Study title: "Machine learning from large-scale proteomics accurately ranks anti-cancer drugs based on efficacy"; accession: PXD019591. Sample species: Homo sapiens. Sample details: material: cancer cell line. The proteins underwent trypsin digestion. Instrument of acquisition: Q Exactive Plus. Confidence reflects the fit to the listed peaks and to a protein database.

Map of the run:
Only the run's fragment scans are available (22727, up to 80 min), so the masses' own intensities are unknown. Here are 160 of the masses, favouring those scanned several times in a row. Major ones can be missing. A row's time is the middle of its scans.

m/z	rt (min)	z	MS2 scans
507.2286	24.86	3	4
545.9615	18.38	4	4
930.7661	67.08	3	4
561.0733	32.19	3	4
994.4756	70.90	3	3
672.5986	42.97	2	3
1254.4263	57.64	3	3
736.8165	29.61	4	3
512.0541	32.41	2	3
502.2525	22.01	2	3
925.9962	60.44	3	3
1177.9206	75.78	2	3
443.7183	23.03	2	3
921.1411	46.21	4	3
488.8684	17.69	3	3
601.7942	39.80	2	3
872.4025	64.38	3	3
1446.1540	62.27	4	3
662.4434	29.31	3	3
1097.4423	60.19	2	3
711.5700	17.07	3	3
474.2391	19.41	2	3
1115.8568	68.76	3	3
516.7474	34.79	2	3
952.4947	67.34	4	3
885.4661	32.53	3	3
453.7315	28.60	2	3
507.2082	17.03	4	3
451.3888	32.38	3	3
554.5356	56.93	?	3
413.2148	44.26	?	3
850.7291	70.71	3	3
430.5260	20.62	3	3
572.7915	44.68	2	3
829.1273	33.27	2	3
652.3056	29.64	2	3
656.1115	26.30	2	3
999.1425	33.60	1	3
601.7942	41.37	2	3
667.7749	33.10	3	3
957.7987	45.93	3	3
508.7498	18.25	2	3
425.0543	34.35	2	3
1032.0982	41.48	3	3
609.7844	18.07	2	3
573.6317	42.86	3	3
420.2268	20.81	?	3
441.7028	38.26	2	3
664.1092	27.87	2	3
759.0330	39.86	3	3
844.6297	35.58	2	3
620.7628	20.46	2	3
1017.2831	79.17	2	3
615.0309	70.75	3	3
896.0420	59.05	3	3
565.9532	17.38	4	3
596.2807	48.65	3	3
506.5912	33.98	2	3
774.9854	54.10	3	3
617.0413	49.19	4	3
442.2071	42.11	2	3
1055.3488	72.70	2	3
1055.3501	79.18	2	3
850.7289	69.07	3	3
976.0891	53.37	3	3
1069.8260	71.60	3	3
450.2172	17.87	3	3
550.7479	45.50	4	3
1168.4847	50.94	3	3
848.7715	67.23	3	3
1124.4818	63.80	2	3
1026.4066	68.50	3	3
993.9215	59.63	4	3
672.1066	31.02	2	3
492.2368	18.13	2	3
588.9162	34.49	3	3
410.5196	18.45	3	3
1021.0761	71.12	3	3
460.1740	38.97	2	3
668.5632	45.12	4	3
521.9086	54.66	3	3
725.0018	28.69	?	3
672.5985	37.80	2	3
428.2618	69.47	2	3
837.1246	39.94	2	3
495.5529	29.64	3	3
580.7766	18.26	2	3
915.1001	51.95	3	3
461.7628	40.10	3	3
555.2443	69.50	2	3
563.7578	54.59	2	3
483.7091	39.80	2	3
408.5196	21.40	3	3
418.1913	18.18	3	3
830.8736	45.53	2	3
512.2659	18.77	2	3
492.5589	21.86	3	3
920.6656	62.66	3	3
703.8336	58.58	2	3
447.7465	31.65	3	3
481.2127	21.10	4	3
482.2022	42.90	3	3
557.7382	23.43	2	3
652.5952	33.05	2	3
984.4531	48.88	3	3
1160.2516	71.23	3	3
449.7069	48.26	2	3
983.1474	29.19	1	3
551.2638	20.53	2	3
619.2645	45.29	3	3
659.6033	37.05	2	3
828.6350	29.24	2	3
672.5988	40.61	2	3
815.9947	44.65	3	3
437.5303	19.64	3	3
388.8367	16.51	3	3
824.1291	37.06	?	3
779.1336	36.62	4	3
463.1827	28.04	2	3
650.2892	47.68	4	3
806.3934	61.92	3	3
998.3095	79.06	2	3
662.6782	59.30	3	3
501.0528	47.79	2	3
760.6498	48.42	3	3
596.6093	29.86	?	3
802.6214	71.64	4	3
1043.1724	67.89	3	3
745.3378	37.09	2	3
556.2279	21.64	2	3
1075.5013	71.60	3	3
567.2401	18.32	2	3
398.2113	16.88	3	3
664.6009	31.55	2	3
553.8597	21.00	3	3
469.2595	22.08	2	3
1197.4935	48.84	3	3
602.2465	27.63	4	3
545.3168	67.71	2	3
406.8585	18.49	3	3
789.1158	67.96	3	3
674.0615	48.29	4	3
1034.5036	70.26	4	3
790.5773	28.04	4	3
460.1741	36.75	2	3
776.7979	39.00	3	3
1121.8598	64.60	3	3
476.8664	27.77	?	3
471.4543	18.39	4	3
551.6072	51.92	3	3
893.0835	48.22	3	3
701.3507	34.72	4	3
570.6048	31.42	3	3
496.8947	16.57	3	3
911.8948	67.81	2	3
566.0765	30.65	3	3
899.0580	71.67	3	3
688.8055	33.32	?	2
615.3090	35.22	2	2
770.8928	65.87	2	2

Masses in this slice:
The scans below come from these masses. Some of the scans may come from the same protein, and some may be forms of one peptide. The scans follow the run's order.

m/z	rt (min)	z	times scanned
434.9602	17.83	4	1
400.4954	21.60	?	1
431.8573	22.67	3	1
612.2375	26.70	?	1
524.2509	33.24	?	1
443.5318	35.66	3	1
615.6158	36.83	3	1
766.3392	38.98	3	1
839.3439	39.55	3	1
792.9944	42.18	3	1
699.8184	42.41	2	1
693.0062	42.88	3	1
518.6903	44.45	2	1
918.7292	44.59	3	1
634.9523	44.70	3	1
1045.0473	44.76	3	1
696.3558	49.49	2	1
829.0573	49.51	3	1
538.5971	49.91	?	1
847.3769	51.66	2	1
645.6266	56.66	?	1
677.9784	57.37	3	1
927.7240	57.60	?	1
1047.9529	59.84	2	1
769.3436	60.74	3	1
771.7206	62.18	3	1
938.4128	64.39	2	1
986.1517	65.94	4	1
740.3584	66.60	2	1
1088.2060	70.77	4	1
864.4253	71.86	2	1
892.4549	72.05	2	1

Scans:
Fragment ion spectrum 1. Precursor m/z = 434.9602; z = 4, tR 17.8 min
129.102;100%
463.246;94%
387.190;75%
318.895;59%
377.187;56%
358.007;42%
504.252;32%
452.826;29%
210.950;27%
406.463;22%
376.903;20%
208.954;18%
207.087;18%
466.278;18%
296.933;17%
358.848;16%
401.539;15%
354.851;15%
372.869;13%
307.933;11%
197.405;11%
Fragment ions: nothing assigned
Sequence: unknown

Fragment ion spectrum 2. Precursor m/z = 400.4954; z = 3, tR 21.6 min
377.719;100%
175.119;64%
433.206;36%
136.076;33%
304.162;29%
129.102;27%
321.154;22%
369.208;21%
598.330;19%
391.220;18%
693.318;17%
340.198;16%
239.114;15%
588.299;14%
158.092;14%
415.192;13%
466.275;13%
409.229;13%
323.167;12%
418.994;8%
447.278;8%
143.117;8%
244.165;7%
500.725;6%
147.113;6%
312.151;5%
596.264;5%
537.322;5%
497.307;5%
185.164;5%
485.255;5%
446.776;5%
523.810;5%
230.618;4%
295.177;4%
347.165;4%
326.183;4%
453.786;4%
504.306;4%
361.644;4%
Fragment ions: 175.119 (y1 +R), 304.162 (y2 +E), 433.206 (y3 +E), 596.264 (y4 +Y), 693.318 (y5 +P), 347.165 (y5^2+), 158.092 (y1-NH3), 415.192 (y3-H2O), 500.725 (y8-H3PO4^2+), 136.076 (immonium Y)
Sequence: TTHS[Phospho]PYEER, favoured; alternatively TT[Phospho]HSPYEER, outside chance
Too few site-determining ions to place the modification firmly.
From: Putative RNA-binding protein 15B (RBM15B, Q8NDT2)

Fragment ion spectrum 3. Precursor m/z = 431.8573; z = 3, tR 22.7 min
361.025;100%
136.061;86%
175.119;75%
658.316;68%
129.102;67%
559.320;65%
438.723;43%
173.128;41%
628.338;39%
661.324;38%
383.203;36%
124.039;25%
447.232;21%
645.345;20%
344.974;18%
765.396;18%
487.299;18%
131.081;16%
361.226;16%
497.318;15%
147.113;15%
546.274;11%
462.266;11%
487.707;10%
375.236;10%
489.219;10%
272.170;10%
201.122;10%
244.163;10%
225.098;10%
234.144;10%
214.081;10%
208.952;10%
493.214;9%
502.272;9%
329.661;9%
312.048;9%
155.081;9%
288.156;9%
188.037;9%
Fragment ions: 175.119 (y1 +R), 375.236 (y3 +SL), 462.266 (y4 +S), 559.320 (y5 +P), 628.338 (y6-H3PO4), 765.396 (y7-H3PO4), 383.203 (y7-H3PO4^2+), 447.232 (y8-H3PO4^2+), 487.707 (y8-NH3^2+), 214.081 (b3-H2O), 288.156 (int. SSL)
Sequence: GSSAQHS[Phospho]PSSLR, secure
From: Endonuclease/exonuclease/phosphatase family domain-containing protein 1 (EEPD1, Q7L9B9)

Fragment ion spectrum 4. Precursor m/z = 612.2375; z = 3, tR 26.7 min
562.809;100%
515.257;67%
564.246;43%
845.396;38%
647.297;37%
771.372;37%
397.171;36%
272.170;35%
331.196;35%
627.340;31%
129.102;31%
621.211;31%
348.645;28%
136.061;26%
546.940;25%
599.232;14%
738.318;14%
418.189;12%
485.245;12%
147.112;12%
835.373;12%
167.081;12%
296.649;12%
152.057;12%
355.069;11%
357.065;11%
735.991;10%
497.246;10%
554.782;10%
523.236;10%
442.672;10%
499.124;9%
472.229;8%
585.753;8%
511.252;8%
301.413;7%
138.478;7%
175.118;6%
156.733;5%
Fragment ions: 175.118 (y1 +R), 738.318 (y6), 835.373 (y7 +P), 418.189 (y7^2+), 771.372 (y7-CH4SO), 621.211 (b5-H3PO4)
Sequence: RNS[Phospho]NS[Phospho]PPSPSSM[Oxidation]NQR, uncertain; alternatively RNSNS[Phospho]PPS[Phospho]PSSM[Oxidation]NQR, outside chance
Too few site-determining ions to place the modification firmly.
From: Interferon regulatory factor 2-binding protein 2 (IRF2BP2, Q7Z5L9)

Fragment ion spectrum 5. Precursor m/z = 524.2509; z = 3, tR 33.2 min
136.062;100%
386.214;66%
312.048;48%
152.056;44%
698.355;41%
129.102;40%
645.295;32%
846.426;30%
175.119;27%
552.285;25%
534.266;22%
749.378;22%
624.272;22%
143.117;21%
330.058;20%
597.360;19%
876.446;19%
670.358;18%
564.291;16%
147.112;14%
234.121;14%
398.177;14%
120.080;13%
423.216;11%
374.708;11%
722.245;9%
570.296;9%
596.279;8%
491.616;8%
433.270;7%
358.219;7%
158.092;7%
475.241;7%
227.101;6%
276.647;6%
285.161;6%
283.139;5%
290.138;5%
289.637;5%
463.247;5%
Fragment ions: 147.112 (y1 +K), 158.092 (b3^2+ +RSA), 386.214 (b4 +A), 570.296 (b6 +PS), 698.355 (b7 +Q), 129.102 (y1-H2O), 534.266 (y5-H3PO4), 552.285 (b6-H2O), 276.647 (b6-H2O^2+), 358.219 (a4), 670.358 (a7), 120.080 (immonium F)
Sequence: RSAAPSQLQGNS[Phospho]FK, probable
From: DNA repair and recombination protein RAD54B (RAD54B, Q9Y620)

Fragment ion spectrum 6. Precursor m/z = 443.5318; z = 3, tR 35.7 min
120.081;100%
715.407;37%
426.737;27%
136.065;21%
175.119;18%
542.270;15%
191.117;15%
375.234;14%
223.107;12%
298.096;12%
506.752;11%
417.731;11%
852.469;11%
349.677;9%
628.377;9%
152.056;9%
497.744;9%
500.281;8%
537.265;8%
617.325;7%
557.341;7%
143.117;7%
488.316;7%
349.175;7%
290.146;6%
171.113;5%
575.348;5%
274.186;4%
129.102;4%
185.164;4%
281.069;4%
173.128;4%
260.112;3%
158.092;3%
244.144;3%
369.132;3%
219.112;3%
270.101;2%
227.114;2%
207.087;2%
Fragment ions: 175.119 (y1 +R), 274.186 (y2 +V), 375.234 (y3 +T), 488.316 (y4 +L), 219.112 (b2 +FA), 158.092 (y1-NH3), 557.341 (y5-H3PO4), 628.377 (y6-H3PO4), 715.407 (y7-H3PO4), 852.469 (y8-H3PO4), 426.737 (y8-H3PO4^2+), 506.752 (y9-H3PO4^2+), 542.270 (y10-H3PO4^2+), 191.117 (a2), 270.101 (int. C[Carbamidomethyl]H-CO), 298.096 (int. C[Carbamidomethyl]H), 369.132 (int. AC[Carbamidomethyl]H), 120.081 (immonium F)
Sequence: FAC[Carbamidomethyl]HSAS[Phospho]LTVR, uncertain; alternatively FAC[Carbamidomethyl]HS[Phospho]ASLTVR, uncertain
Too few site-determining ions to place the modification firmly.
From: Non-POU domain-containing octamer-binding protein (NONO, Q15233)

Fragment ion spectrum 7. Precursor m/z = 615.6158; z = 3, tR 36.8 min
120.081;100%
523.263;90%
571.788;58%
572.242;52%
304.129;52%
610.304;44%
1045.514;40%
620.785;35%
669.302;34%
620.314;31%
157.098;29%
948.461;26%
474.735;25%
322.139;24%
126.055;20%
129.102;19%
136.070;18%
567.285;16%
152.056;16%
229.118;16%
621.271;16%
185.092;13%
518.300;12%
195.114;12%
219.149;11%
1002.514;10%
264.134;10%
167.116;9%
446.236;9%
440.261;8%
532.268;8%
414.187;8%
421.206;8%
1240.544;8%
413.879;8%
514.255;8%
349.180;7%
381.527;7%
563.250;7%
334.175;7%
Fragment ions: 610.304 (y5), 1240.544 (y11), 669.302 (y12^2+ +P), 322.139 (b3 +SSF), 421.206 (b4 +V), 948.461 (y9-H3PO4), 474.735 (y9-H3PO4^2+), 1045.514 (y10-H3PO4), 523.263 (y10-H3PO4^2+), 563.250 (y10-H2O^2+), 571.788 (y11-H3PO4^2+), 620.314 (y12-H3PO4^2+), 304.129 (b3-H2O), 157.098 (int. SP-CO), 167.116 (int. PP-CO), 185.092 (int. SP), 195.114 (int. PP), 334.175 (int. SFV), 120.081 (immonium F)
Sequence: SSFVSPPPPTAS[Phospho]PHSNR, probable; alternatively SSFVSPPPPT[Phospho]ASPHSNR, outside chance
Too few site-determining ions to place the modification firmly.
From: Interferon regulatory factor 2-binding protein 2 (IRF2BP2, Q7Z5L9)

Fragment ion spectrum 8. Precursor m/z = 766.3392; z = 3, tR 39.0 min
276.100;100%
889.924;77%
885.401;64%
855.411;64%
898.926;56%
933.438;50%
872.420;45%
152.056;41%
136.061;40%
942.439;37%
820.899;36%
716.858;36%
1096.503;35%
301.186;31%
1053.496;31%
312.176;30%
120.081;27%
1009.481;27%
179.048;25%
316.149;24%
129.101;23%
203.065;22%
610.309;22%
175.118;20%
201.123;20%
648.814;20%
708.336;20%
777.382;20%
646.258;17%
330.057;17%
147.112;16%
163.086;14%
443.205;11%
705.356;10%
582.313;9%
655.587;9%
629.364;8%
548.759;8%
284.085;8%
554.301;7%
Fragment ions: 175.118 (y1 +R), 312.176 (y2 +H), 554.301 (y4 +LE), 872.420 (y8), 1009.481 (y9 +H), 1096.503 (y10 +S), 548.759 (y10^2+), 648.814 (y12^2+ +SL), 705.356 (y13^2+ +L), 777.382 (y15^2+ +GS), 820.899 (y16^2+ +S), 203.065 (b2 +SD), 316.149 (b3 +L), 855.411 (y17-H3PO4^2+), 898.926 (y18-H3PO4^2+), 942.439 (y19-H3PO4^2+), 201.123 (int. LS)
Sequence: SDLSSS[Phospho]SGSLSLSHGSSSLEHR, probable
From: Rho guanine nucleotide exchange factor 10 (ARHGEF10, O15013)

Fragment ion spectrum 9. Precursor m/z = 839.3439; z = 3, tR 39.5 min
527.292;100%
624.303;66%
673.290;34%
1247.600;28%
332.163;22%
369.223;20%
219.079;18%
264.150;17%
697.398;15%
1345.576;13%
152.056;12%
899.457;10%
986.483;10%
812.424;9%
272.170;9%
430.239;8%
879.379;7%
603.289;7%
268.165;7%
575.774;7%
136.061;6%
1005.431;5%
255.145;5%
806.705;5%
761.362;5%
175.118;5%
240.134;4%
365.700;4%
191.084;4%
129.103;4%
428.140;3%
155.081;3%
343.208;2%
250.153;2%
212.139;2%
Fragment ions: 175.118 (y1 +R), 272.170 (y2 +P), 343.208 (y3 +A), 430.239 (y4 +S), 527.292 (y5 +P), 264.150 (y5^2+), 697.398 (y7 +GI), 812.424 (y8 +D), 899.457 (y9 +S), 986.483 (y10 +S), 603.289 (b5), 761.362 (b7 +GT), 1005.431 (b9 +DE), 255.145 (y2-NH3), 268.165 (int. GIP)
Sequence: KSNC[Carbamidomethyl]LGTDEDS[Phospho]QDSSDGIPSAPR, probable
From: Histone acetyltransferase KAT5 (KAT5, Q92993)

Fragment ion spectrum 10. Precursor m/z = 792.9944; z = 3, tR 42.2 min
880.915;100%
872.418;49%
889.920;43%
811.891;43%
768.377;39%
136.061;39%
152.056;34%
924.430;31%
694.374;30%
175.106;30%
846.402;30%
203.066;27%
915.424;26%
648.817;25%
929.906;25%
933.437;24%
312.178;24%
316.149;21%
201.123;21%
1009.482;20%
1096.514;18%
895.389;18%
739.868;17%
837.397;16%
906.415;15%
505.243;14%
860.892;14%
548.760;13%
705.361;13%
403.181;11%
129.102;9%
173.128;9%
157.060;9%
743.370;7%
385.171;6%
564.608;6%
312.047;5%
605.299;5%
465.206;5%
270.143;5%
Compared with scan 8, the neutral mass is about 79.97 Da heavier. Recurring here: scan 8's b3, y2, y8, y9, y10, y10^2+, y12^2+ and y13^2+. Shifted by that mass, divided by the ion's charge: that scan's y16^2+ to 860.892.
Fragment ions: 312.178 (y2 +HR), 872.418 (y8), 1009.482 (y9 +H), 505.243 (y9^2+), 1096.514 (y10 +S), 548.760 (y10^2+), 605.299 (y11^2+ +L), 648.817 (y12^2+ +S), 705.361 (y13^2+ +L), 860.892 (y16^2+ +SGS[Phospho]), 203.066 (b2 +SD), 316.149 (b3 +L), 403.181 (b4 +S), 739.868 (y14-H3PO4^2+), 768.377 (y15-H3PO4^2+), 811.891 (y16-H3PO4^2+), 895.389 (y17-H3PO4^2+), 385.171 (b4-H2O), 173.128 (int. LS-CO), 201.123 (int. LS)
Sequence: SDLSSS[Phospho]SGS[Phospho]LSLSHGSSSLEHR, favoured; alternatively SDLSS[Phospho]SSGS[Phospho]LSLSHGSSSLEHR, outside chance
Too few site-determining ions to place the modification firmly.
From: Rho guanine nucleotide exchange factor 10 (ARHGEF10, O15013)

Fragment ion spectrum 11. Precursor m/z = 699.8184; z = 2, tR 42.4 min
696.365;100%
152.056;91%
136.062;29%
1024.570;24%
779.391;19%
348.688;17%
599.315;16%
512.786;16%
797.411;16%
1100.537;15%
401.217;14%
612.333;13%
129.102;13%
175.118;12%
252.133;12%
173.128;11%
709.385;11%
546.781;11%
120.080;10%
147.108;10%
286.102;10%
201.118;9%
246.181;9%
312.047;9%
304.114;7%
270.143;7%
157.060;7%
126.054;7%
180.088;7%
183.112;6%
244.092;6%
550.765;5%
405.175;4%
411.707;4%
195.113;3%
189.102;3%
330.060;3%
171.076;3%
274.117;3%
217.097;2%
Fragment ions: 175.118 (y1 +R), 401.217 (y3 +PE), 599.315 (y5 +PT), 696.365 (y6 +P), 348.688 (y6^2+), 797.411 (y7 +T), 779.391 (y7-H2O), 1100.537 (y10-H3PO4), 550.765 (y10-H3PO4^2+), 183.112 (b2-H2O), 270.143 (b3-H3PO4), 173.128 (a2), 195.113 (int. PP), 120.080 (immonium F)
Sequence: VTS[Phospho]FSTPPTPER, favoured; alternatively VTSFS[Phospho]TPPTPER, outside chance
Too few site-determining ions to place the modification firmly.
From: Uncharacterized protein KIAA0930 (KIAA0930, Q6ICG6)

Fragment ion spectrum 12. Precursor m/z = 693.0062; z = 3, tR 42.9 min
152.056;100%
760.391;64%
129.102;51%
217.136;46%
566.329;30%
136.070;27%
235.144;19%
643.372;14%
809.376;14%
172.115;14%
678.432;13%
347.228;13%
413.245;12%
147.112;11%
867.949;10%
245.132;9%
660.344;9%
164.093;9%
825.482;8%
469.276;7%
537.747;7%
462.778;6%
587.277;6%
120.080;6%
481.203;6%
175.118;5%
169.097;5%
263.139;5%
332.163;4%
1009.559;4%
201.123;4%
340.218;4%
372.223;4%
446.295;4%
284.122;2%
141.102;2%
Fragment ions: 147.112 (y1 +K), 347.228 (y3 +LS), 446.295 (y4 +V), 825.482 (y7 +HEL), 413.245 (y7^2+), 462.778 (y8^2+ +V), 809.376 (y14^2+), 245.132 (b2 +MI), 332.163 (b3 +S), 129.102 (y1-H2O), 760.391 (y14-H3PO4^2+), 867.949 (y16-H3PO4^2+), 217.136 (a2), 660.344 (prec-H3PO4^3+), 284.122 (int. PAD), 481.203 (int. DVHE)
Sequence: MISKPADS[Phospho]QDVHELVLSK, probable
From: Structural maintenance of chromosomes flexible hinge domain-containing protein 1 (SMCHD1, A6NHR9)

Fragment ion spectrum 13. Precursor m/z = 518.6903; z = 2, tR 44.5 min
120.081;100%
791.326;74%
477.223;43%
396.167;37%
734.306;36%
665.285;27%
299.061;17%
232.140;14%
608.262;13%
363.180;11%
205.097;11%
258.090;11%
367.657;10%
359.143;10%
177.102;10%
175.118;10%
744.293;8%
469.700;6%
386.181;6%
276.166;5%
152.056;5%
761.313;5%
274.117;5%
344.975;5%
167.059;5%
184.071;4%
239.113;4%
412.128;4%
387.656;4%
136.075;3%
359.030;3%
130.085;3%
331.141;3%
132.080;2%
Fragment ions: 175.118 (y1 +R), 232.140 (y2 +G), 363.180 (y3 +M), 477.223 (y4 +N), 239.113 (y4^2+), 608.262 (y5 +M), 665.285 (y6 +G), 205.097 (b2 +FG), 734.306 (y7-H3PO4), 367.657 (y7-H3PO4^2+), 791.326 (y8-H3PO4), 396.167 (y8-H3PO4^2+), 274.117 (b3-H3PO4), 331.141 (b4-H3PO4), 177.102 (a2), 469.700 (prec-H3PO4^2+), 120.081 (immonium F)
Sequence: FGS[Phospho]GMNMGR, secure
From: Heterogeneous nuclear ribonucleoprotein M (HNRNPM, P52272)

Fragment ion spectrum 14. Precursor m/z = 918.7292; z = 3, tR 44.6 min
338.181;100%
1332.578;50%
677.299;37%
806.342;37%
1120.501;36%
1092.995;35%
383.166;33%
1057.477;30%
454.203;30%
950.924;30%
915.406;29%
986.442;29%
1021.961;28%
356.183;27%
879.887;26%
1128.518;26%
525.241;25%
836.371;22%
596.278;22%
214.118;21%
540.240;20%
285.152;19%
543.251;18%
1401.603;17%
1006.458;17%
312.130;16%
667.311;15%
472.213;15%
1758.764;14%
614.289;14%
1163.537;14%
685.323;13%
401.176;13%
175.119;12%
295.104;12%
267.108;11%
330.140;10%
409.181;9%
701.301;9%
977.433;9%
Fragment ions: 175.119 (y1 +R), 338.181 (y2 +Y), 540.240 (y4 +SD), 677.299 (y5 +H), 806.342 (y6 +E), 1006.458 (y8 +SI), 1120.501 (y9 +N), 1332.578 (y11 +PD), 330.140 (b5), 401.176 (b6 +A), 472.213 (b7 +A), 543.251 (b8 +A), 614.289 (b9 +A), 685.323 (b10 +A), 1401.603 (y12-H3PO4), 701.301 (y12-H3PO4^2+), 836.371 (y16-H3PO4^2+), 1758.764 (y17-H3PO4), 879.887 (y17-H3PO4^2+), 915.406 (y18-H3PO4^2+), 950.924 (y19-H3PO4^2+), 986.442 (y20-H3PO4^2+), 1021.961 (y21-H3PO4^2+), 1057.477 (y22-H3PO4^2+), 1092.995 (y23-H3PO4^2+), 1128.518 (y24-H3PO4^2+), 312.130 (b5-H2O), 383.166 (b6-H2O), 454.203 (b7-H2O), 525.241 (b8-H2O), 596.278 (b9-H2O), 667.311 (b10-H2O), 214.118 (int. AAA), 267.108 (int. EH)
Sequence: GGGSAAAAAAAAASGGGVS[Phospho]PDNSIEHSDYR, secure
From: Pre-B-cell leukemia transcription factor 2 (PBX2, P40425)

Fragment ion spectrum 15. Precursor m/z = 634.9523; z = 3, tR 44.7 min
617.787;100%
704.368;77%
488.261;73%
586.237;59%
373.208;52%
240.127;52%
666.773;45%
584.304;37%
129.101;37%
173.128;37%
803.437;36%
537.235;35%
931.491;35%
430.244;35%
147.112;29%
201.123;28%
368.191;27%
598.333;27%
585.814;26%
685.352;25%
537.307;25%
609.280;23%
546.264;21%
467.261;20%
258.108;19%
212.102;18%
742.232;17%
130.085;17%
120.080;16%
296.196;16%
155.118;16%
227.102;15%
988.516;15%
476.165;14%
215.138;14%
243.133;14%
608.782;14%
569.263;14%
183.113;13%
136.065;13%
Fragment ions: 147.112 (y1 +K), 373.208 (y3 +PE), 584.304 (y5 +PN), 685.352 (y6 +T), 666.773 (y12^2+), 201.123 (b2 +IS), 129.101 (y1-H2O), 130.085 (y1-NH3), 569.263 (y11-H3PO4^2+), 617.787 (y12-H3PO4^2+), 183.113 (b2-H2O), 296.196 (b3-H2O), 173.128 (a2)
Sequence: ISLEQPPNGS[Phospho]DTPNPEK, probable
From: Probable ATP-dependent RNA helicase DDX20 (DDX20, Q9UHI6)

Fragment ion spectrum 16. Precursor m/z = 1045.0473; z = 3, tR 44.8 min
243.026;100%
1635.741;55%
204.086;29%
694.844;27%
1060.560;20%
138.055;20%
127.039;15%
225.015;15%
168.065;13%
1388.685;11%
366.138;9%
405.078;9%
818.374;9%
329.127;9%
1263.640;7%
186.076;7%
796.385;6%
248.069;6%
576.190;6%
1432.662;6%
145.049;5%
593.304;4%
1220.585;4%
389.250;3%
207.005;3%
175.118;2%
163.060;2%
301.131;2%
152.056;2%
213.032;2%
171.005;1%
Fragment ions: nothing assigned
Sequence: not identified

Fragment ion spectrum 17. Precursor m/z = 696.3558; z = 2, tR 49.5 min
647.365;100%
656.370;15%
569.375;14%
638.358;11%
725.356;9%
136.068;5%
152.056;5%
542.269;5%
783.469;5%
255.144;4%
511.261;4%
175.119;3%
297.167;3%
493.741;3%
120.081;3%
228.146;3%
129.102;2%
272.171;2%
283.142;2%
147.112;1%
Fragment ions: 175.119 (y1 +R), 272.171 (y2 +P), 569.375 (y5 +LLA), 783.469 (y7 +VD), 228.146 (b2 +RA), 255.144 (y2-NH3), 297.167 (b3-H3PO4), 511.261 (b5-H3PO4), 725.356 (b7-H3PO4), 647.365 (prec-H3PO4^2+)
Sequence: RAS[Phospho]VDVDLLAPR, secure
From: Phospholipid phosphatase-related protein type 3 (PLPPR3, Q6T4P5)

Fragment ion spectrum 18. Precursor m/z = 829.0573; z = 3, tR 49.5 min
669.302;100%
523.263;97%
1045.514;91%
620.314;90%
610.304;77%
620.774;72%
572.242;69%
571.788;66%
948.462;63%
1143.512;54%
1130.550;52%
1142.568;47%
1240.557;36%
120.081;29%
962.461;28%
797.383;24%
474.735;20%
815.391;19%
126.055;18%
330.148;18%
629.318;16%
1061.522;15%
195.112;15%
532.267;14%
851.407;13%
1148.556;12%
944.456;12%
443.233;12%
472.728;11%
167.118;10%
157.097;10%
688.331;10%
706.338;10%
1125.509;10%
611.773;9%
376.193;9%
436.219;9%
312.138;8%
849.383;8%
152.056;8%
Compared with scan 7, this peptide measures about 640.32 Da heavier. Recurring here: scan 7's y5, y11 and y12^2+. Moved by the same mass: scan 7's b3 to 962.461 (b9 here), b4 to 1061.522 (b10 here).
Fragment ions: 376.193 (y3 +SNR), 610.304 (y5 +PH), 1143.512 (y10), 572.242 (y10^2+), 1240.557 (y11 +P), 620.774 (y11^2+), 669.302 (y12^2+ +P), 443.233 (b4), 815.391 (b8), 962.461 (b9 +F), 1061.522 (b10 +V), 1148.556 (b11 +S), 851.407 (y8-H3PO4), 948.462 (y9-H3PO4), 474.735 (y9-H3PO4^2+), 1045.514 (y10-H3PO4), 523.263 (y10-H3PO4^2+), 1142.568 (y11-H3PO4), 571.788 (y11-H3PO4^2+), 611.773 (y11-H2O^2+), 620.314 (y12-H3PO4^2+), 797.383 (b8-H2O), 944.456 (b9-H2O), 1130.550 (b11-H2O), 167.118 (int. PP-CO), 195.112 (int. PP), 312.138 (int. PMT-H2O), 330.148 (int. PMT), 120.081 (immonium F)
Sequence: IPMTPTSSFVSPPPPTAS[Phospho]PHSNR, probable; alternatively IPMTPTSSFVSPPPPT[Phospho]ASPHSNR, outside chance
Too few site-determining ions to place the modification firmly.
From: Interferon regulatory factor 2-binding protein 2 (IRF2BP2, Q7Z5L9)

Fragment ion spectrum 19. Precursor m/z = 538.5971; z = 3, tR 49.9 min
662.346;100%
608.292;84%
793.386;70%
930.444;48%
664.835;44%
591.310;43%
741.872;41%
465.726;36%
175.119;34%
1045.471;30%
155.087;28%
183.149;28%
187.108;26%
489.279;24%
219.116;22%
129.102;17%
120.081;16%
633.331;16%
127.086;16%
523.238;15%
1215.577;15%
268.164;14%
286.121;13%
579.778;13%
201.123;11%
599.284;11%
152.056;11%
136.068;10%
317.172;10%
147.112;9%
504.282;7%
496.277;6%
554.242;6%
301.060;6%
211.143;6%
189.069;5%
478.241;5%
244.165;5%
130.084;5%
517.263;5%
Fragment ions: 175.119 (y1 +R), 504.282 (y4 +SIE), 591.310 (y5 +S), 662.346 (y6 +A), 793.386 (y7 +M), 930.444 (y8 +H), 465.726 (y8^2+), 1045.471 (y9 +D), 523.238 (y9^2+), 579.778 (y10^2+ +L), 1215.577 (y11 +G), 608.292 (y11^2+), 664.835 (y12^2+ +L), 741.872 (y14^2+ +GP), 189.069 (b2 +MG), 286.121 (b3 +P), 183.149 (int. PL-CO), 201.123 (int. SI), 211.143 (int. PL), 268.164 (int. GPL), 496.277 (int. PLGLD), 633.331 (int. PLGLDH)
Sequence: MGPLGLDHMASSIER, secure
From: Heterogeneous nuclear ribonucleoprotein M (HNRNPM, P52272)

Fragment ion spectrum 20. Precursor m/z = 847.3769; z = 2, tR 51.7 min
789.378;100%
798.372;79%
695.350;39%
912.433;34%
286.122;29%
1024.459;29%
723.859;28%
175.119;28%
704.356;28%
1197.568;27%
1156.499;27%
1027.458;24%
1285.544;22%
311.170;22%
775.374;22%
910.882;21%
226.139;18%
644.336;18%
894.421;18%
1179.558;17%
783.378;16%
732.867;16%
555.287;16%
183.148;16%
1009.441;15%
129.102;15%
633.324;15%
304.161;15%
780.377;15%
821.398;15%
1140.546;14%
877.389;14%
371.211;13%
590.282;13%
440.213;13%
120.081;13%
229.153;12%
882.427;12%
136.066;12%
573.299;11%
Fragment ions: 175.119 (y1 +R), 304.161 (y2 +E), 286.122 (b3 +MGP), 821.398 (b8), 573.299 (y5-H3PO4), 644.336 (y6-H3PO4), 775.374 (y7-H3PO4), 912.433 (y8-H3PO4), 1027.458 (y9-H3PO4), 1140.546 (y10-H3PO4), 1197.568 (y11-H3PO4), 704.356 (y13-H3PO4^2+), 732.867 (y14-H3PO4^2+), 798.372 (prec-H3PO4^2+)
Sequence: MGPLGLDHMAS[Phospho]SIER, uncertain; alternatively MGPLGLDHMASS[Phospho]IER, uncertain
Too few site-determining ions to place the modification firmly.
From: Heterogeneous nuclear ribonucleoprotein M (HNRNPM, P52272)

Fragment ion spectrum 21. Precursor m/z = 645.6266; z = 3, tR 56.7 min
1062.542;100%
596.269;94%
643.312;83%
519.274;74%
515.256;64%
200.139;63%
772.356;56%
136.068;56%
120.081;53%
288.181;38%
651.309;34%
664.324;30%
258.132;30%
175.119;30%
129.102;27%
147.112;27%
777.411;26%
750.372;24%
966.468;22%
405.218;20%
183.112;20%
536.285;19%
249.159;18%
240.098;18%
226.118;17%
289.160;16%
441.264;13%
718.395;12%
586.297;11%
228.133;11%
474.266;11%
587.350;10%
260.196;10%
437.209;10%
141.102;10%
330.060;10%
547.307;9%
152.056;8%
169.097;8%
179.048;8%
Fragment ions: 175.119 (y1 +R), 289.160 (y2 +N), 515.256 (y4 +PE), 258.132 (y4^2+), 586.297 (y5 +A), 643.312 (y6 +G), 772.356 (y7 +E), 437.209 (b4), 536.285 (b5 +V), 651.309 (b6 +D), 750.372 (b7 +V), 966.468 (b9-H3PO4), 226.118 (int. GAP), 120.081 (immonium F)
Sequence: DLHAVDVFS[Phospho]VEGAPENR, secure
From: Zinc finger protein 618 (ZNF618, Q5T7W0)

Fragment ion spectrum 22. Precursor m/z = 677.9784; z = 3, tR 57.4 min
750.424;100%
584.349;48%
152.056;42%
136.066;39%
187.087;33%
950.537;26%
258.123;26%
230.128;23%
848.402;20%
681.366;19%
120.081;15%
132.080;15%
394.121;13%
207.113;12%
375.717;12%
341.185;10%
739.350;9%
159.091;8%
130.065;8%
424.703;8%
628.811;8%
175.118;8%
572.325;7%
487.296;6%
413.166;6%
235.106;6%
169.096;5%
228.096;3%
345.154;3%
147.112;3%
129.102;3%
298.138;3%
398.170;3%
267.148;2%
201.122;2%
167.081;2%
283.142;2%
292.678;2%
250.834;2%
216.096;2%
Fragment ions: 175.118 (y1 +R), 487.296 (y4 +PSK), 584.349 (y5 +P), 292.678 (y5^2+), 848.402 (y7 +PS[Phospho]), 424.703 (y7^2+), 258.123 (b2 +AW), 345.154 (b3 +S), 750.424 (y7-H3PO4), 375.717 (y7-H3PO4^2+), 950.537 (y9-H3PO4), 230.128 (a2), 201.122 (int. VT), 207.113 (int. SF-CO), 235.106 (int. SF), 394.121 (int. YDD), 398.170 (int. SFY), 120.081 (immonium F), 159.091 (immonium W)
Sequence: AWSFYDDVTVPS[Phospho]PPSKR, probable
From: RNA N(6)-adenosine-methyltransferase METTL16 (METTL16, Q86W50)

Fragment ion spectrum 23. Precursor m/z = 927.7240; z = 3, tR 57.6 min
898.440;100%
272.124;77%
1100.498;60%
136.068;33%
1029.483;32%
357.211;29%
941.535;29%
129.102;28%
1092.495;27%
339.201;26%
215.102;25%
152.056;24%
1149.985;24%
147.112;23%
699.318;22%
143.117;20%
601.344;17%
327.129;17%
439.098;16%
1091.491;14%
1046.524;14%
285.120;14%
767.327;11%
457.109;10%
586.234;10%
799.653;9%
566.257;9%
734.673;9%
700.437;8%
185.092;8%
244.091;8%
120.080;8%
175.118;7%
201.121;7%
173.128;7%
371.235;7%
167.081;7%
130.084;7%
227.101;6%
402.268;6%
Fragment ions: 147.112 (y1 +K), 402.268 (y4 +AAL), 700.437 (y7 +ANL), 215.102 (b2 +VD), 272.124 (b3 +G), 129.102 (y1-H2O), 130.084 (y1-NH3), 1149.985 (y21-H3PO4^2+), 327.129 (int. PND)
Sequence: VDGIPNDSS[Phospho]DSEMEDKT[Phospho]TANLAALK, outside chance; alternatively VDGIPNDSSDS[Phospho]EMEDKT[Phospho]TANLAALK, outside chance; alternatively VDGIPNDS[Phospho]SDSEMEDKT[Phospho]TANLAALK, outside chance; alternatively VDGIPNDSS[Phospho]DSEMEDKTT[Phospho]ANLAALK, outside chance
Too few site-determining ions to place the modification firmly.
From: 3'-5' RNA helicase YTHDC2 (YTHDC2, Q9H6S0), if the peptide is right

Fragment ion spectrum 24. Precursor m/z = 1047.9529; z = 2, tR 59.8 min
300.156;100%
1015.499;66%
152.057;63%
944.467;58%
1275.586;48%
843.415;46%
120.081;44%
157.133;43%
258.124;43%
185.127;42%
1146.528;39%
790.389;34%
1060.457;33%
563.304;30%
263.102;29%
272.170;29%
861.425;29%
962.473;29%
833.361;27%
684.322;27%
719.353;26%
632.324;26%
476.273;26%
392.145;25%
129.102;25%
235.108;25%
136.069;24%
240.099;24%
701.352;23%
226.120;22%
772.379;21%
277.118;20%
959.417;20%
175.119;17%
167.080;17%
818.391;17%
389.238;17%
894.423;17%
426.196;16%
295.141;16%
Fragment ions: 389.238 (y3 +LEK), 476.273 (y4 +S), 563.304 (y5 +S), 959.417 (y9), 1060.457 (y10 +T), 185.127 (b2 +AL), 300.156 (b3 +D), 833.361 (b7), 129.102 (y1-H2O), 632.324 (y6-H3PO4), 719.353 (y7-H3PO4), 790.389 (y8-H3PO4), 861.425 (y9-H3PO4), 962.473 (y10-H3PO4), 157.133 (a2), 235.108 (int. DF-CO), 263.102 (int. DF), 277.118 (int. FE), 392.145 (int. DFE), 120.081 (immonium F)
Sequence: ALDFEQEMATAASS[Phospho]SSLEK, favoured; alternatively ALDFEQEMATAAS[Phospho]SSSLEK, outside chance
Too few site-determining ions to place the modification firmly.
From: Actin, cytoplasmic 2 (ACTG1, P63261) (or a close relative)

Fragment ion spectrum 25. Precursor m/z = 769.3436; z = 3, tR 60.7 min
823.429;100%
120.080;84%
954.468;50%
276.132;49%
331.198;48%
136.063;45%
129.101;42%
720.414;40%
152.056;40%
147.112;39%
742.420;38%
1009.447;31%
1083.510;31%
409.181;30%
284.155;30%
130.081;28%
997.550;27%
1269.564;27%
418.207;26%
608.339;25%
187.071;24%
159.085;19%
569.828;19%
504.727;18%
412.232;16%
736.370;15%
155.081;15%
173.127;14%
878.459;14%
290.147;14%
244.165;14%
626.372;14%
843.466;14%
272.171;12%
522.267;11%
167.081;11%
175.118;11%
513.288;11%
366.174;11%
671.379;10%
Fragment ions: 147.112 (y1 +K), 608.339 (y5), 823.429 (y7 +SQ), 954.468 (y8 +M), 1083.510 (y9 +E), 1269.564 (y11 +GE), 290.147 (b3 +AAF), 418.207 (b4 +Q), 129.101 (y1-H2O), 120.080 (immonium F)
Sequence: AAFQPNS[Phospho]QIGEEMSQNSFIK, probable
From: Apoptotic chromatin condensation inducer in the nucleus (ACIN1, Q9UKV3)

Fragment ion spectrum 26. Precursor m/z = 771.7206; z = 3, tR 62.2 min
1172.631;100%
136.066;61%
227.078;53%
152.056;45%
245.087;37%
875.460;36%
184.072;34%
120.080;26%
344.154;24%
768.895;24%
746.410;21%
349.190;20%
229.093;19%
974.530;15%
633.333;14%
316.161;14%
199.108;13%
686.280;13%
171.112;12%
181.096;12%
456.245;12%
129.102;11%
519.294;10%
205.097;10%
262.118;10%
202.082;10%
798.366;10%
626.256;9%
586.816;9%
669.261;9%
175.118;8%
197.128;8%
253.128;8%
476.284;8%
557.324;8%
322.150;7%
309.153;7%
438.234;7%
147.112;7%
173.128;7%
Fragment ions: 147.112 (y1 +K), 349.190 (y3 +AM), 519.294 (y5 +GL), 633.333 (y6 +N), 746.410 (y7 +L), 875.460 (y8 +E), 438.234 (y8^2+), 974.530 (y9 +V), 1172.631 (y11 +PT), 586.816 (y11^2+), 245.087 (b2 +[Carbamyl]-SN), 344.154 (b3 +V), 686.280 (b6 +NNN), 129.102 (y1-H2O), 227.078 (b2-H2O), 669.261 (b6-NH3), 316.161 (a3), 171.112 (int. GL), 181.096 (int. TP-H2O), 199.108 (int. TP), 229.093 (int. NN), 456.245 (int. VELN)
Sequence: [Carbamyl]-SNVNNNPGSITPTVELNGLAMK, probable
From: Double-stranded RNA-binding protein Staufen homolog 2 (STAU2, Q9NUL3)

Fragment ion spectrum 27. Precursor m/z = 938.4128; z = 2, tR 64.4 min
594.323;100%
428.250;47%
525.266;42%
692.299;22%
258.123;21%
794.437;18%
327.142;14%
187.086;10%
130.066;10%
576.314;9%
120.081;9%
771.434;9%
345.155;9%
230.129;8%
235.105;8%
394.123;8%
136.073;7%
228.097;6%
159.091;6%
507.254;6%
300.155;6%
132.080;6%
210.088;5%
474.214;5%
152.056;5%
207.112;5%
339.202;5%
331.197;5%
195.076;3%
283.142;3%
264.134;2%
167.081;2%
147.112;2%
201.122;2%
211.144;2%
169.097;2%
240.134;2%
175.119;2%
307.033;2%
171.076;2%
Relative to scan 22, this peptide measures about 156.10 Da lighter. Recurring here: scan 22's b2 and b3. Moved by the same mass: scan 22's y4 to 331.197 (y3 here), y5 to 428.250 (y4 here), y7 to 692.299 (y6 here).
Fragment ions: 147.112 (y1 +K), 331.197 (y3 +PS), 428.250 (y4 +P), 692.299 (y6 +PS[Phospho]), 258.123 (b2 +AW), 345.155 (b3 +S), 594.323 (y6-H3PO4), 794.437 (y8-H3PO4), 327.142 (b3-H2O), 474.214 (b4-H2O), 230.129 (a2), 201.122 (int. VT), 207.112 (int. SF-CO), 235.105 (int. SF), 394.123 (int. YDD), 120.081 (immonium F), 159.091 (immonium W)
Sequence: AWSFYDDVTVPS[Phospho]PPSK, probable
From: RNA N(6)-adenosine-methyltransferase METTL16 (METTL16, Q86W50)

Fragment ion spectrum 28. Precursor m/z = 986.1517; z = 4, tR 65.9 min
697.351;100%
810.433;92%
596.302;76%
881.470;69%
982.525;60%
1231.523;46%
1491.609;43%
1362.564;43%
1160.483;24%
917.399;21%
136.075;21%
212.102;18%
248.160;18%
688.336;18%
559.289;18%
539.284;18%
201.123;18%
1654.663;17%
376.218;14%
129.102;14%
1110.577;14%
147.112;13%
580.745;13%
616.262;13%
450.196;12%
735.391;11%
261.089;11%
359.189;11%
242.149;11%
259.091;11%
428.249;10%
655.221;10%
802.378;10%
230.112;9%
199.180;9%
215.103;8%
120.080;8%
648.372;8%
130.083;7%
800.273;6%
Fragment ions: 147.112 (y1 +K), 248.160 (y2 +T), 376.218 (y3 +Q), 539.284 (y4 +Y), 596.302 (y5 +G), 697.351 (y6 +T), 810.433 (y7 +L), 881.470 (y8 +A), 982.525 (y9 +T), 1110.577 (y10 +Q), 428.249 (b4), 559.289 (b5 +M), 688.336 (b6 +E), 802.378 (b7 +N), 917.399 (b8 +D), 1160.483 (b10 +QD), 580.745 (b10^2+), 1231.523 (b11 +A), 616.262 (b11^2+), 1362.564 (b12 +M), 1491.609 (b13 +E), 1654.663 (b14 +Y), 129.102 (y1-H2O), 359.189 (y3-NH3), 450.196 (b8-H2O^2+), 212.102 (int. QT-H2O), 215.103 (int. VD), 230.112 (int. QT), 242.149 (int. LQ), 259.091 (int. EE), 261.089 (int. ME), 136.075 (immonium Y)
Sequence: KGELMENDQDAMEYS[Phospho]S[Phospho]EEEEVDLQTALTGYQTK, uncertain; alternatively KGELMENDQDAMEY[Phospho]SS[Phospho]EEEEVDLQTALTGYQTK, outside chance; alternatively KGELMENDQDAMEY[Phospho]S[Phospho]SEEEEVDLQTALTGYQTK, outside chance
Too few site-determining ions to place the modification firmly.
From: Probable ATP-dependent RNA helicase DDX46 (DDX46, Q7L014)

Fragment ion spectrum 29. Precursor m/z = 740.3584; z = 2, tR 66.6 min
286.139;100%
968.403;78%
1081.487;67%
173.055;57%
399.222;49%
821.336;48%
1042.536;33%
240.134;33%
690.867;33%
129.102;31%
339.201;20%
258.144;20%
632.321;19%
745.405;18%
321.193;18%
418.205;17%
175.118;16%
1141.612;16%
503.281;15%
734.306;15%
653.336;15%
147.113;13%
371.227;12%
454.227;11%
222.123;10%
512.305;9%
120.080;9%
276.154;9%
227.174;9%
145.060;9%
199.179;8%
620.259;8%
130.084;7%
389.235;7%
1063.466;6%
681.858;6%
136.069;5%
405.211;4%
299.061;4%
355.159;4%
Fragment ions: 175.118 (y1 +R), 418.205 (y3 +NE), 620.259 (y5 +SD), 734.306 (y6 +N), 821.336 (y7 +S), 968.403 (y8 +F), 1081.487 (y9 +L), 173.055 (b1 +[Carbamyl]-E), 286.139 (b2 +L), 399.222 (b3 +I), 512.305 (b4 +L), 145.060 (a1), 258.144 (a2), 371.227 (a3), 199.179 (int. LI-CO), 227.174 (int. LI), 120.080 (immonium F)
Sequence: [Carbamyl]-ELILFSNSDNER, probable
From: DNA topoisomerase 2-beta (TOP2B, Q02880) (or a close relative)

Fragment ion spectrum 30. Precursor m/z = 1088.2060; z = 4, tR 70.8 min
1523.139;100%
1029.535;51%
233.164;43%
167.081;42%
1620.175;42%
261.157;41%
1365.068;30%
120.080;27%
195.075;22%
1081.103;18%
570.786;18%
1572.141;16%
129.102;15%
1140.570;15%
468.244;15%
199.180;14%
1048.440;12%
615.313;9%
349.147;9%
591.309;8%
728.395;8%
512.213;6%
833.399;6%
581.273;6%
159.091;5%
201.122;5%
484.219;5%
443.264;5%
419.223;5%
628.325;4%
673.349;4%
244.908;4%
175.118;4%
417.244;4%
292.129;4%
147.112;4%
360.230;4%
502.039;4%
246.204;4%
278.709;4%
Fragment ions: 147.112 (y1 +K), 419.223 (y4 +ASN), 591.309 (y6 +TA), 833.399 (y8 +NQ), 1029.535 (y10 +PV), 673.349 (y13^2+ +GMK), 1081.103 (y28^3+), 261.157 (b2 +FI), 360.230 (b3 +V), 129.102 (y1-H2O), 1365.068 (y24-H3PO4^2+), 1572.141 (y28-H3PO4^2+), 443.264 (b4-H2O), 728.395 (b7-H2O), 233.164 (a2), 201.122 (int. VT), 120.080 (immonium F)
Sequence: FIVTLDGVPS[Phospho]PPGYMS[Phospho]DQEEDMC[Carbamidomethyl]FEGMKPVNQTAASNK, uncertain; alternatively FIVT[Phospho]LDGVPSPPGYMS[Phospho]DQEEDMC[Carbamidomethyl]FEGMKPVNQTAASNK, outside chance; alternatively FIVT[Phospho]LDGVPS[Phospho]PPGYMSDQEEDMC[Carbamidomethyl]FEGMKPVNQTAASNK, outside chance
Too few site-determining ions to place the modification firmly.
From: Zinc finger CCCH domain-containing protein 14 (ZC3H14, Q6PJT7), if the peptide is right

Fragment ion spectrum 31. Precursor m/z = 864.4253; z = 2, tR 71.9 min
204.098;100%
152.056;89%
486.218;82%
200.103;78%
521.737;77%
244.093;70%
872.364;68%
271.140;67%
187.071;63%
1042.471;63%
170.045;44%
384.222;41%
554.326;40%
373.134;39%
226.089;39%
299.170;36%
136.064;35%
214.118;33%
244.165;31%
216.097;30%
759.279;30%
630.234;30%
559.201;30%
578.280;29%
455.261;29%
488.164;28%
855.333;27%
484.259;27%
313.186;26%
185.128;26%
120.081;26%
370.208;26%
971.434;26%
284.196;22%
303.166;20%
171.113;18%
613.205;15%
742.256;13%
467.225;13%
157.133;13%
Fragment ions: 204.098 (y2 +NA), 303.166 (y3 +V), 244.093 (b2 +NE), 373.134 (b3 +E), 488.164 (b4 +D), 559.201 (b5 +A), 630.234 (b6 +A), 759.279 (b7 +E), 872.364 (b8 +L), 971.434 (b9 +V), 1042.471 (b10 +A), 187.071 (y2-NH3), 613.205 (b6-NH3), 742.256 (b7-NH3), 855.333 (b8-NH3), 216.097 (a2), 157.133 (int. AL-CO), 171.113 (int. VA), 185.128 (int. AL), 200.103 (int. AQ), 214.118 (int. VN), 271.140 (int. AQA), 284.196 (int. LVA), 299.170 (int. QAV), 313.186 (int. LAQ), 370.208 (int. AQAV), 384.222 (int. ALAQ)
Sequence: NEEDAAELVALAQAVNA, secure
From: Ubiquitin-like modifier-activating enzyme 1 (UBA1, P22314)

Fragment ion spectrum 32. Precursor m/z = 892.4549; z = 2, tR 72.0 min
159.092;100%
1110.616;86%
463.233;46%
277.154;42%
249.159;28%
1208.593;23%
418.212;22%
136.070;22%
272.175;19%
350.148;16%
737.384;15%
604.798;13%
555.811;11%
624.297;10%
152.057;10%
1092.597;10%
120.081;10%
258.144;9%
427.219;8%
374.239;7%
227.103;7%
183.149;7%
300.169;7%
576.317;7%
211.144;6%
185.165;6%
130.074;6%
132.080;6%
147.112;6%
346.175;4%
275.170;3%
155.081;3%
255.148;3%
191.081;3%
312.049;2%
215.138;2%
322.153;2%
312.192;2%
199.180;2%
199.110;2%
Fragment ions: 147.112 (y1 +K), 275.170 (y2 +Q), 374.239 (y3 +V), 1208.593 (y10), 604.798 (y10^2+), 277.154 (b2 +IY), 463.233 (b3 +W), 576.317 (b4 +L), 258.144 (y2-NH3), 1110.616 (y10-H3PO4), 555.811 (y10-H3PO4^2+), 249.159 (a2), 183.149 (int. LP-CO), 211.144 (int. LP), 215.138 (int. LT), 272.175 (int. WL-CO), 300.169 (int. WL), 312.192 (int. PLT), 322.153 (int. YW-CO), 350.148 (int. YW), 427.219 (int. PLTD), 159.092 (immonium W)
Sequence: IYWLPLTDS[Phospho]QIVQK, uncertain; alternatively IYWLPLT[Phospho]DSQIVQK, outside chance
Too few site-determining ions to place the modification firmly.
From: Apoptotic chromatin condensation inducer in the nucleus (ACIN1, Q9UKV3)

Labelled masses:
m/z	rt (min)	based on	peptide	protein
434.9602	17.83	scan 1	not assigned	-
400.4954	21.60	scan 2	TTHS[Phospho]PYEER (site uncertain)	RBM15B
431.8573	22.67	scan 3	GSSAQHS[Phospho]PSSLR	EEPD1
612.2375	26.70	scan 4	RNS[Phospho]NS[Phospho]PPSPSSM[Oxidation]NQR (site uncertain)	IRF2BP2
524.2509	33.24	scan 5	RSAAPSQLQGNS[Phospho]FK	RAD54B
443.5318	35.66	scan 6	FAC[Carbamidomethyl]HSAS[Phospho]LTVR (site uncertain)	NONO
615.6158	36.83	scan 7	SSFVSPPPPTAS[Phospho]PHSNR (site uncertain)	IRF2BP2
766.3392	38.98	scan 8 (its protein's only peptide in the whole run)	SDLSSS[Phospho]SGSLSLSHGSSSLEHR	ARHGEF10 (rests on one peptide)
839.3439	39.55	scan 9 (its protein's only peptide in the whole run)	KSNC[Carbamidomethyl]LGTDEDS[Phospho]QDSSDGIPSAPR	KAT5 (rests on one peptide)
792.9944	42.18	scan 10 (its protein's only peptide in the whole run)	SDLSSS[Phospho]SGS[Phospho]LSLSHGSSSLEHR (site uncertain)	ARHGEF10 (rests on one peptide)
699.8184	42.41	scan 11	VTS[Phospho]FSTPPTPER (site uncertain)	KIAA0930
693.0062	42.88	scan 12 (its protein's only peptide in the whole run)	MISKPADS[Phospho]QDVHELVLSK	SMCHD1 (rests on one peptide)
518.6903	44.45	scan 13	FGS[Phospho]GMNMGR	HNRNPM
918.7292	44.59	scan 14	GGGSAAAAAAAAASGGGVS[Phospho]PDNSIEHSDYR	PBX2
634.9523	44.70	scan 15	ISLEQPPNGS[Phospho]DTPNPEK	DDX20
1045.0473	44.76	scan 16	not assigned	-
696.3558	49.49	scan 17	RAS[Phospho]VDVDLLAPR	PLPPR3
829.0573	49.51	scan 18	IPMTPTSSFVSPPPPTAS[Phospho]PHSNR (site uncertain)	IRF2BP2
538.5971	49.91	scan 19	MGPLGLDHMASSIER	HNRNPM
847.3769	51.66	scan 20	MGPLGLDHMAS[Phospho]SIER (site uncertain)	HNRNPM
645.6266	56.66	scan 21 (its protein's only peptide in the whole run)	DLHAVDVFS[Phospho]VEGAPENR	ZNF618 (rests on one peptide)
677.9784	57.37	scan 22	AWSFYDDVTVPS[Phospho]PPSKR	METTL16
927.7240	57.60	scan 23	VDGIPNDSS[Phospho]DSEMEDKT[Phospho]TANLAALK (only a guess)	YTHDC2, if the peptide is right
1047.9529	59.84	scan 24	ALDFEQEMATAASS[Phospho]SSLEK (site uncertain)	ACTG1 (or a close relative)
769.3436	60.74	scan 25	AAFQPNS[Phospho]QIGEEMSQNSFIK	ACIN1
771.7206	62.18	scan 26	[Carbamyl]-SNVNNNPGSITPTVELNGLAMK	STAU2
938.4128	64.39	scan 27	AWSFYDDVTVPS[Phospho]PPSK	METTL16
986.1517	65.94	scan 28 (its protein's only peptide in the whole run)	KGELMENDQDAMEYS[Phospho]S[Phospho]EEEEVDLQTALTGYQTK (site uncertain)	DDX46 (rests on one peptide)
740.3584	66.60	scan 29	[Carbamyl]-ELILFSNSDNER	TOP2B (or a close relative)
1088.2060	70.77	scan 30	FIVTLDGVPS[Phospho]PPGYMS[Phospho]DQEEDMC[Carbamidomethyl]FEGMKPVNQTAASNK (uncertain)	ZC3H14, if the peptide is right
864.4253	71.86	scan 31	NEEDAAELVALAQAVNA	UBA1
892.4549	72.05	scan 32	IYWLPLTDS[Phospho]QIVQK (site uncertain)	ACIN1

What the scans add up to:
- Scans 4, 7 and 18: 3 peptides of Interferon regulatory factor 2-binding protein 2 (IRF2BP2, Q7Z5L9). These scans cover residues 389-411 and 453-467 of its 587 residues.
- Scans 13, 19 and 20: 2 peptides of Heterogeneous nuclear ribonucleoprotein M (HNRNPM, P52272). These scans cover residues 363-371 and 457-471 of its 730 residues.
- Scans 22 and 27: 2 peptides of RNA N(6)-adenosine-methyltransferase METTL16 (METTL16, Q86W50). These scans cover residues 286-302 of its 562 residues.
- Scans 25 and 32: 2 peptides of Apoptotic chromatin condensation inducer in the nucleus (ACIN1, Q9UKV3). These scans cover residues 119-138 and 1224-1237 of its 1341 residues.